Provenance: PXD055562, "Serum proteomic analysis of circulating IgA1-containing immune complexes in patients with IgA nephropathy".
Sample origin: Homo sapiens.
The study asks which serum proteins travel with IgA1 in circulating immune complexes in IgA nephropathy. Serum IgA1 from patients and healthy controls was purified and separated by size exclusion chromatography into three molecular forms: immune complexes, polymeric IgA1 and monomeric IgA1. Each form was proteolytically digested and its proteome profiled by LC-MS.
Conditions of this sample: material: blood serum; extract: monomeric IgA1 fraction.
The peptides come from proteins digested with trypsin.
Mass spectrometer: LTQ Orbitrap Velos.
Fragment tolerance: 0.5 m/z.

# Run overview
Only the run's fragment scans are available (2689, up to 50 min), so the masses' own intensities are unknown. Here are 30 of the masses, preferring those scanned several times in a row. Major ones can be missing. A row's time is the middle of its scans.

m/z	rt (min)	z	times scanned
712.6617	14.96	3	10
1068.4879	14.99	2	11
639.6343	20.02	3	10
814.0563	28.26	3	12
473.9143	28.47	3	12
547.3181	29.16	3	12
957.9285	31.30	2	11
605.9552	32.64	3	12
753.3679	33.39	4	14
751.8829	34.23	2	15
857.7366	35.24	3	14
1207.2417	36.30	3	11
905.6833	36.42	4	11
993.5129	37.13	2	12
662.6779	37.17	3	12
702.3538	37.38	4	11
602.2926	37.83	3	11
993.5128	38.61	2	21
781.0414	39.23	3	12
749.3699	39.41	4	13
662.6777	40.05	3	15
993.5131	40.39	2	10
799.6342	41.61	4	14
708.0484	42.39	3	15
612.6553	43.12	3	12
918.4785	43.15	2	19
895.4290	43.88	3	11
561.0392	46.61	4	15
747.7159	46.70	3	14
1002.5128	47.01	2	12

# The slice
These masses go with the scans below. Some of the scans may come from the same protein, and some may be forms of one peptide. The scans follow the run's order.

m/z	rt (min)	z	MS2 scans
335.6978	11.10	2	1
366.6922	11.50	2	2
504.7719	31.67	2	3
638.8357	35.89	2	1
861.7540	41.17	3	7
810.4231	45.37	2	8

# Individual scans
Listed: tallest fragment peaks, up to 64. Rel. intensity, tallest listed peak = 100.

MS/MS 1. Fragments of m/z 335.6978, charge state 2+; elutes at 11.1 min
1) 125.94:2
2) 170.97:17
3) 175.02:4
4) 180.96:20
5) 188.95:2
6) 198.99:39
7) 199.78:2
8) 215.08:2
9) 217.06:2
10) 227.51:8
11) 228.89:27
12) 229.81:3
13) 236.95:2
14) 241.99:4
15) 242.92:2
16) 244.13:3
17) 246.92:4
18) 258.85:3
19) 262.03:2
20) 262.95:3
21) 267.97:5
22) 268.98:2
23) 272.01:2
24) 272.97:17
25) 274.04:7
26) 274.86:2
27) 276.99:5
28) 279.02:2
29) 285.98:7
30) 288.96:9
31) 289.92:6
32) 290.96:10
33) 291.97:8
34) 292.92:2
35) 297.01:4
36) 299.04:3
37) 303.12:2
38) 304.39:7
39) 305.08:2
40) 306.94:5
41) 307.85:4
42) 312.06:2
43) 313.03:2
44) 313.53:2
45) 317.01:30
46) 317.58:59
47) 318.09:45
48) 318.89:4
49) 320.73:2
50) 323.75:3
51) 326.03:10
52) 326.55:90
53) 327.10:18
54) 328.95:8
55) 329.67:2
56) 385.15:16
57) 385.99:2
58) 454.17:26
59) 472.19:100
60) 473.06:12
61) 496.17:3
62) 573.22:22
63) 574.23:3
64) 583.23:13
Match: QAPGKGL
Assignment confidence: probable
Source protein: Immunoglobulin gamma-1 heavy chain (P0DOX5) (or a close relative)
Assignments:
1) 125.94:2 unknown
2) 170.97:17 y2-H2O
3) 175.02:4 unknown
4) 180.96:20 unknown
5) 188.95:2 unknown
6) 198.99:39 unknown
7) 199.78:2 unknown
8) 215.08:2 unknown
9) 217.06:2 unknown
10) 227.51:8 unknown
11) 228.89:27 unknown
12) 229.81:3 unknown
13) 236.95:2 unknown
14) 241.99:4 unknown
15) 242.92:2 unknown
16) 244.13:3 unknown
17) 246.92:4 unknown
18) 258.85:3 unknown
19) 262.03:2 unknown
20) 262.95:3 unknown
21) 267.97:5 unknown
22) 268.98:2 unknown
23) 272.01:2 unknown
24) 272.97:17 unknown
25) 274.04:7 unknown
26) 274.86:2 unknown
27) 276.99:5 unknown
28) 279.02:2 unknown
29) 285.98:7 unknown
30) 288.96:9 unknown
31) 289.92:6 unknown
32) 290.96:10 unknown
33) 291.97:8 unknown
34) 292.92:2 unknown
35) 297.01:4 b3
36) 299.04:3 unknown
37) 303.12:2 unknown
38) 304.39:7 unknown
39) 305.08:2 unknown
40) 306.94:5 unknown
41) 307.85:4 unknown
42) 312.06:2 unknown
43) 313.03:2 unknown
44) 313.53:2 unknown
45) 317.01:30 y3
46) 317.58:59 unknown
47) 318.09:45 unknown
48) 318.89:4 unknown
49) 320.73:2 unknown
50) 323.75:3 unknown
51) 326.03:10 unknown
52) 326.55:90 prec-H2O²⁺
53) 327.10:18 unknown
54) 328.95:8 unknown
55) 329.67:2 unknown
56) 385.15:16 unknown
57) 385.99:2 unknown
58) 454.17:26 unknown
59) 472.19:100 unknown
60) 473.06:12 unknown
61) 496.17:3 unknown
62) 573.22:22 unknown
63) 574.23:3 unknown
64) 583.23:13 unknown

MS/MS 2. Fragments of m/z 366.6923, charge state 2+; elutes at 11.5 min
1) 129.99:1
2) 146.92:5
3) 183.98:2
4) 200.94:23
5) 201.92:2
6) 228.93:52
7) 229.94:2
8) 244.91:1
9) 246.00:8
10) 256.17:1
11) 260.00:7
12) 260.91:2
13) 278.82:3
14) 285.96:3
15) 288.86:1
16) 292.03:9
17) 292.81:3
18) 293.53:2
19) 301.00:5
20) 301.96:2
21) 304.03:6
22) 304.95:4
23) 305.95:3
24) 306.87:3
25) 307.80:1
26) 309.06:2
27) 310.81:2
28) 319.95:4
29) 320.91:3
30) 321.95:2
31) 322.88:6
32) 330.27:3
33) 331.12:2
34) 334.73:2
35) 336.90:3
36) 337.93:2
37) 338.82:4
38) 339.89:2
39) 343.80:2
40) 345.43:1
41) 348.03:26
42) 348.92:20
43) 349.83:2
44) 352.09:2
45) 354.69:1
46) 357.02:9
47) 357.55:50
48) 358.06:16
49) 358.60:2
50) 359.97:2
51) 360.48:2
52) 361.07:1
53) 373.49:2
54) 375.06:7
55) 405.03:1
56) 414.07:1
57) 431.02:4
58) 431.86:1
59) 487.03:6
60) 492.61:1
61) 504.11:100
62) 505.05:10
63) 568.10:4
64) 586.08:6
Match: no peptide assigned

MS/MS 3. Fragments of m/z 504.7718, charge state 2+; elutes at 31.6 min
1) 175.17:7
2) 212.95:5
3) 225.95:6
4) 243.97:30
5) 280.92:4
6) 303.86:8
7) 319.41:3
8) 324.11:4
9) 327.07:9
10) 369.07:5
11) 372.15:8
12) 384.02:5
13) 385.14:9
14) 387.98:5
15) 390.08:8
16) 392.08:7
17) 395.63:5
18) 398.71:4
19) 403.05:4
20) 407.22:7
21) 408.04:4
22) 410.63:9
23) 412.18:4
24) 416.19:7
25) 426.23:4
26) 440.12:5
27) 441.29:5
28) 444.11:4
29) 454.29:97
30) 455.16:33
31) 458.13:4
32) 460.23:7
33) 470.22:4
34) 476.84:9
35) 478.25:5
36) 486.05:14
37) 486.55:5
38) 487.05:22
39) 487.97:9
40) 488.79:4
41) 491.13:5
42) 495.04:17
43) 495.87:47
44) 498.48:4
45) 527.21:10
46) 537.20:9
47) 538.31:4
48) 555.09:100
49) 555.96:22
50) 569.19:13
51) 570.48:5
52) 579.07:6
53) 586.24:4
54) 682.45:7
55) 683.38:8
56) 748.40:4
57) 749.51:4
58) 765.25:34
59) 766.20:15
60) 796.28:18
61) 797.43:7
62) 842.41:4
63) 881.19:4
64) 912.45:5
Match: PDNLDPIPK
Assignment confidence: secure
Source protein: Inter-alpha-trypsin inhibitor heavy chain H2 (ITIH2, P19823)
Assignments:
1) 175.17:7 unknown
2) 212.95:5 b2
3) 225.95:6 unknown
4) 243.97:30 y2
5) 280.92:4 unknown
6) 303.86:8 unknown
7) 319.41:3 unknown
8) 324.11:4 unknown
9) 327.07:9 b3
10) 369.07:5 unknown
11) 372.15:8 unknown
12) 384.02:5 unknown
13) 385.14:9 unknown
14) 387.98:5 unknown
15) 390.08:8 unknown
16) 392.08:7 unknown
17) 395.63:5 unknown
18) 398.71:4 unknown
19) 403.05:4 unknown
20) 407.22:7 unknown
21) 408.04:4 unknown
22) 410.63:9 unknown
23) 412.18:4 unknown
24) 416.19:7 unknown
25) 426.23:4 unknown
26) 440.12:5 b4
27) 441.29:5 unknown
28) 444.11:4 unknown
29) 454.29:97 y4
30) 455.16:33 y4 isotope
31) 458.13:4 unknown
32) 460.23:7 unknown
33) 470.22:4 unknown
34) 476.84:9 unknown
35) 478.25:5 unknown
36) 486.05:14 unknown
37) 486.55:5 unknown
38) 487.05:22 unknown
39) 487.97:9 unknown
40) 488.79:4 unknown
41) 491.13:5 unknown
42) 495.04:17 unknown
43) 495.87:47 prec-H2O²⁺
44) 498.48:4 unknown
45) 527.21:10 a5
46) 537.20:9 b5-H2O
47) 538.31:4 b5-H2O isotope
48) 555.09:100 b5
49) 555.96:22 b5 isotope
50) 569.19:13 y5
51) 570.48:5 unknown
52) 579.07:6 unknown
53) 586.24:4 unknown
54) 682.45:7 unknown
55) 683.38:8 unknown
56) 748.40:4 unknown
57) 749.51:4 unknown
58) 765.25:34 b7
59) 766.20:15 b7 isotope
60) 796.28:18 y7
61) 797.43:7 y7 isotope
62) 842.41:4 unknown
63) 881.19:4 unknown
64) 912.45:5 unknown

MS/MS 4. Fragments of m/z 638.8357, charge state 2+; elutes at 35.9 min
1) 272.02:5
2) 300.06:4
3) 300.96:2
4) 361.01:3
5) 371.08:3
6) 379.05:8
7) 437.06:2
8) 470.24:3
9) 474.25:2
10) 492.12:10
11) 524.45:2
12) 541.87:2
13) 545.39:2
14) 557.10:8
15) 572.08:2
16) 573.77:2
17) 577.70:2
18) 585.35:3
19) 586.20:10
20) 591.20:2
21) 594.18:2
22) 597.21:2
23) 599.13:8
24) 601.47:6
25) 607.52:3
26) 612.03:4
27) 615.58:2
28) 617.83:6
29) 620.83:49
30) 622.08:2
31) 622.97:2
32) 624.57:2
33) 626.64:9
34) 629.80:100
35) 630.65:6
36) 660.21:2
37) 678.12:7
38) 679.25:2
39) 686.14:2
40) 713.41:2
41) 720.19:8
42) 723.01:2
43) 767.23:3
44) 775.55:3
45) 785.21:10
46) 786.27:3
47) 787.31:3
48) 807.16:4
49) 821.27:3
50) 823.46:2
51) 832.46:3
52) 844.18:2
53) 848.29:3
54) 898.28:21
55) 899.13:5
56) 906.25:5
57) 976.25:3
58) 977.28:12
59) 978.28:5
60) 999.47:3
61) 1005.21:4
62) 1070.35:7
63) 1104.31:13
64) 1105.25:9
Match: LDQIESVITATS
Assignment confidence: secure
Source protein: Inter-alpha-trypsin inhibitor heavy chain H2 (ITIH2, P19823)
Assignments:
1) 272.02:5 unknown
2) 300.06:4 unknown
3) 300.96:2 unknown
4) 361.01:3 y4-H2O
5) 371.08:3 unknown
6) 379.05:8 y4
7) 437.06:2 unknown
8) 470.24:3 unknown
9) 474.25:2 unknown
10) 492.12:10 y5
11) 524.45:2 unknown
12) 541.87:2 unknown
13) 545.39:2 unknown
14) 557.10:8 unknown
15) 572.08:2 unknown
16) 573.77:2 unknown
17) 577.70:2 unknown
18) 585.35:3 unknown
19) 586.20:10 unknown
20) 591.20:2 y6
21) 594.18:2 unknown
22) 597.21:2 unknown
23) 599.13:8 b5
24) 601.47:6 unknown
25) 607.52:3 unknown
26) 612.03:4 unknown
27) 615.58:2 unknown
28) 617.83:6 unknown
29) 620.83:49 unknown
30) 622.08:2 unknown
31) 622.97:2 unknown
32) 624.57:2 unknown
33) 626.64:9 unknown
34) 629.80:100 prec-H2O²⁺
35) 630.65:6 unknown
36) 660.21:2 y7-H2O
37) 678.12:7 y7
38) 679.25:2 y7 isotope
39) 686.14:2 b6
40) 713.41:2 unknown
41) 720.19:8 unknown
42) 723.01:2 unknown
43) 767.23:3 b7-H2O
44) 775.55:3 unknown
45) 785.21:10 b7
46) 786.27:3 b7 isotope
47) 787.31:3 unknown
48) 807.16:4 y8
49) 821.27:3 unknown
50) 823.46:2 unknown
51) 832.46:3 unknown
52) 844.18:2 unknown
53) 848.29:3 unknown
54) 898.28:21 b8
55) 899.13:5 b8 isotope
56) 906.25:5 unknown
57) 976.25:3 unknown
58) 977.28:12 unknown
59) 978.28:5 unknown
60) 999.47:3 b9
61) 1005.21:4 unknown
62) 1070.35:7 b10
63) 1104.31:13 unknown
64) 1105.25:9 unknown

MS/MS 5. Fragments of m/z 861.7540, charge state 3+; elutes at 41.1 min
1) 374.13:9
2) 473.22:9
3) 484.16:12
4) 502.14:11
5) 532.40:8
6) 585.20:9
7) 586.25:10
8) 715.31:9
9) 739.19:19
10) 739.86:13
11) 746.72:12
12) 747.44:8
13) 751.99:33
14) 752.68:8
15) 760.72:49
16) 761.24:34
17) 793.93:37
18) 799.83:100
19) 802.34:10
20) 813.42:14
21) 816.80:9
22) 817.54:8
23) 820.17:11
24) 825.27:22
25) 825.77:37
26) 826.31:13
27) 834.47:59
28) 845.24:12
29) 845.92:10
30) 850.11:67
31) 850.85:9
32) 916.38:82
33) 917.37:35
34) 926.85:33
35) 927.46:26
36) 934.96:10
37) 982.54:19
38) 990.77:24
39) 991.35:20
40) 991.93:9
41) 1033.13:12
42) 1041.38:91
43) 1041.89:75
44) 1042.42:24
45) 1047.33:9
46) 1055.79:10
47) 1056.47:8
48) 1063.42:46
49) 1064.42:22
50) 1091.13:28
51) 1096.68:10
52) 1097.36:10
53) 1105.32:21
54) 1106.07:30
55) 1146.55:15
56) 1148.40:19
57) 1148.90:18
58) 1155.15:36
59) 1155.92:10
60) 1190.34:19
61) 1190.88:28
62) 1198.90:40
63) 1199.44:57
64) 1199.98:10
Match: SVTDVTQNNFHNYFGGSEIVVAGK
Assignment confidence: secure
Source protein: Inter-alpha-trypsin inhibitor heavy chain H2 (ITIH2, P19823)
Assignments:
1) 374.13:9 y4
2) 473.22:9 y5
3) 484.16:12 b5-H2O
4) 502.14:11 b5
5) 532.40:8 y11²⁺
6) 585.20:9 b6-H2O
7) 586.25:10 y6
8) 715.31:9 y7
9) 739.19:19 y14²⁺
10) 739.86:13 unknown
11) 746.72:12 unknown
12) 747.44:8 unknown
13) 751.99:33 unknown
14) 752.68:8 b13-NH3²⁺
15) 760.72:49 b13²⁺
16) 761.24:34 unknown
17) 793.93:37 unknown
18) 799.83:100 y22³⁺
19) 802.34:10 y8
20) 813.42:14 unknown
21) 816.80:9 unknown
22) 817.54:8 a8
23) 820.17:11 unknown
24) 825.27:22 b14-H2O²⁺
25) 825.77:37 unknown
26) 826.31:13 unknown
27) 834.47:59 b14²⁺
28) 845.24:12 b8
29) 845.92:10 unknown
30) 850.11:67 unknown
31) 850.85:9 unknown
32) 916.38:82 y10
33) 917.37:35 y10 isotope
34) 926.85:33 y17²⁺
35) 927.46:26 unknown
36) 934.96:10 b17²⁺
37) 982.54:19 unknown
38) 990.77:24 unknown
39) 991.35:20 unknown
40) 991.93:9 unknown
41) 1033.13:12 unknown
42) 1041.38:91 y19²⁺
43) 1041.89:75 unknown
44) 1042.42:24 unknown
45) 1047.33:9 unknown
46) 1055.79:10 b19²⁺
47) 1056.47:8 unknown
48) 1063.42:46 y11
49) 1064.42:22 y11 isotope
50) 1091.13:28 y20²⁺
51) 1096.68:10 unknown
52) 1097.36:10 unknown
53) 1105.32:21 b20²⁺
54) 1106.07:30 unknown
55) 1146.55:15 unknown
56) 1148.40:19 y21²⁺
57) 1148.90:18 unknown
58) 1155.15:36 b21²⁺
59) 1155.92:10 unknown
60) 1190.34:19 unknown
61) 1190.88:28 unknown
62) 1198.90:40 unknown
63) 1199.44:57 y22²⁺
64) 1199.98:10 unknown

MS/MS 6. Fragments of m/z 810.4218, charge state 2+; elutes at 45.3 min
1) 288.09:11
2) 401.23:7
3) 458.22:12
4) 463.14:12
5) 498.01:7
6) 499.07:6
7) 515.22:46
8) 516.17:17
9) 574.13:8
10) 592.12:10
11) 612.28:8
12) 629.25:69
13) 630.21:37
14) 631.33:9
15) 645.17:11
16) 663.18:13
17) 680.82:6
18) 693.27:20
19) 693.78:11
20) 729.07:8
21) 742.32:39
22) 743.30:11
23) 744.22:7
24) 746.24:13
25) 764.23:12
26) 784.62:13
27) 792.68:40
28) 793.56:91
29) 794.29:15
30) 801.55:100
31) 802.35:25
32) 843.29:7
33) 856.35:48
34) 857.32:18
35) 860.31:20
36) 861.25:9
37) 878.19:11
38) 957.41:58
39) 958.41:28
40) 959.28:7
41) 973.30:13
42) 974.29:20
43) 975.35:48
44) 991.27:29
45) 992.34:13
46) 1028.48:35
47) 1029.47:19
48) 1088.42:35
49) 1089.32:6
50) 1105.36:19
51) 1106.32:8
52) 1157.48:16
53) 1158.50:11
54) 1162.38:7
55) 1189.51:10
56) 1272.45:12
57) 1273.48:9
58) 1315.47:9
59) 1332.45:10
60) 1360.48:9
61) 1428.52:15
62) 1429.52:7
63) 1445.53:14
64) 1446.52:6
Match: FSLDEATNLNGGLLR
Assignment confidence: secure
Source protein: Inter-alpha-trypsin inhibitor heavy chain H1 (ITIH1, P19827)
Assignments:
1) 288.09:11 y2
2) 401.23:7 y3
3) 458.22:12 y4
4) 463.14:12 b4
5) 498.01:7 unknown
6) 499.07:6 unknown
7) 515.22:46 y5
8) 516.17:17 y5 isotope
9) 574.13:8 b5-H2O
10) 592.12:10 b5
11) 612.28:8 y6-NH3
12) 629.25:69 y6
13) 630.21:37 y6 isotope
14) 631.33:9 unknown
15) 645.17:11 b6-H2O
16) 663.18:13 b6
17) 680.82:6 unknown
18) 693.27:20 y13²⁺
19) 693.78:11 unknown
20) 729.07:8 unknown
21) 742.32:39 y7
22) 743.30:11 y7 isotope
23) 744.22:7 unknown
24) 746.24:13 b7-H2O
25) 764.23:12 b7
26) 784.62:13 unknown
27) 792.68:40 unknown
28) 793.56:91 unknown
29) 794.29:15 unknown
30) 801.55:100 prec-H2O²⁺
31) 802.35:25 unknown
32) 843.29:7 unknown
33) 856.35:48 y8
34) 857.32:18 y8 isotope
35) 860.31:20 b8-H2O
36) 861.25:9 unknown
37) 878.19:11 b8
38) 957.41:58 y9
39) 958.41:28 y9 isotope
40) 959.28:7 unknown
41) 973.30:13 b9-H2O
42) 974.29:20 b9-NH3
43) 975.35:48 unknown
44) 991.27:29 b9
45) 992.34:13 b9 isotope
46) 1028.48:35 y10
47) 1029.47:19 y10 isotope
48) 1088.42:35 unknown
49) 1089.32:6 unknown
50) 1105.36:19 b10
51) 1106.32:8 b10 isotope
52) 1157.48:16 y11
53) 1158.50:11 y11 isotope
54) 1162.38:7 b11
55) 1189.51:10 unknown
56) 1272.45:12 y12
57) 1273.48:9 y12 isotope
58) 1315.47:9 b13-NH3
59) 1332.45:10 b13
60) 1360.48:9 unknown
61) 1428.52:15 b14-NH3
62) 1429.52:7 b14-NH3 isotope
63) 1445.53:14 b14
64) 1446.52:6 b14 isotope

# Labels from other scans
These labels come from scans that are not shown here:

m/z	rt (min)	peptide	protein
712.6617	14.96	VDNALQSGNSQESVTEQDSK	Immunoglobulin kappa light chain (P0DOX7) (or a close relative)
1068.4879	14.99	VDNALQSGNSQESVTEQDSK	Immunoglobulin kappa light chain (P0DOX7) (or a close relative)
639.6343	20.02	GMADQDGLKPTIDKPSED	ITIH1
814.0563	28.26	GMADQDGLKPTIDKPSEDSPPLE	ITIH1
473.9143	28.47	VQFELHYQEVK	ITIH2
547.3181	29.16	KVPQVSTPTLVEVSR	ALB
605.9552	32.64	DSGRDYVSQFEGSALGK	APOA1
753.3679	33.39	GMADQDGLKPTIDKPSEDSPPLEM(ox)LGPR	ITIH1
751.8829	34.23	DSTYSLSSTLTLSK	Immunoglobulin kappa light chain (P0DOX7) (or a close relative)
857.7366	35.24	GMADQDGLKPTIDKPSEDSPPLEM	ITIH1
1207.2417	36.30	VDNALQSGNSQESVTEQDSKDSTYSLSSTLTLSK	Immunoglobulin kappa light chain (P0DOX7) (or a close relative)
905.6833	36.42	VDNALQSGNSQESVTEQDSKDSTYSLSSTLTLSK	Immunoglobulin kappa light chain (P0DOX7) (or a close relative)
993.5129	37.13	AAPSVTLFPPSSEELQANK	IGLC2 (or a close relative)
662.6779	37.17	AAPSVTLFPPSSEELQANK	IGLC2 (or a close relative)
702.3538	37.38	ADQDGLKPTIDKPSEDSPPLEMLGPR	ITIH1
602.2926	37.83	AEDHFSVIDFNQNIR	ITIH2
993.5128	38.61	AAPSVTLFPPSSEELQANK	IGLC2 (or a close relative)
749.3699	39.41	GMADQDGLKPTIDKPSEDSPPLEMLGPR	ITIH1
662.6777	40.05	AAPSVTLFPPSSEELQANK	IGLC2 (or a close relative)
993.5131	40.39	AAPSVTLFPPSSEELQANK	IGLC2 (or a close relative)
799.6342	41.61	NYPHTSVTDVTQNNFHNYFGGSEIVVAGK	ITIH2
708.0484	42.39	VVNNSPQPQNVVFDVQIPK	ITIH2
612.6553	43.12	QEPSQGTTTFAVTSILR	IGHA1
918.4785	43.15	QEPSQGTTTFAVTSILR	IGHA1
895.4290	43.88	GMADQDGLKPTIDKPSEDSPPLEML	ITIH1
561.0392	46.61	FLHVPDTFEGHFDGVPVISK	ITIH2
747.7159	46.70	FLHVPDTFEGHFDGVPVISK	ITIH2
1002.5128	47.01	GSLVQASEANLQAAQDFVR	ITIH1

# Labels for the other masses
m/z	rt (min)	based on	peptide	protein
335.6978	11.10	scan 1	QAPGKGL	Immunoglobulin gamma-1 heavy chain (P0DOX5) (or a close relative)
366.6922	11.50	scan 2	unknown	-
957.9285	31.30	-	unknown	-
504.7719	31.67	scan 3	PDNLDPIPK	ITIH2
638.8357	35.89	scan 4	LDQIESVITATS	ITIH2
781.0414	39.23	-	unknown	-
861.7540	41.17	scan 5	SVTDVTQNNFHNYFGGSEIVVAGK	ITIH2
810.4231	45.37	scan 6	FSLDEATNLNGGLLR	ITIH1

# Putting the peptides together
- Scans 3, 4 and 5: 3 peptides of Inter-alpha-trypsin inhibitor heavy chain H2 (ITIH2, P19823). These scans cover residues 301-309, 509-532 and 538-549 of its 946 residues.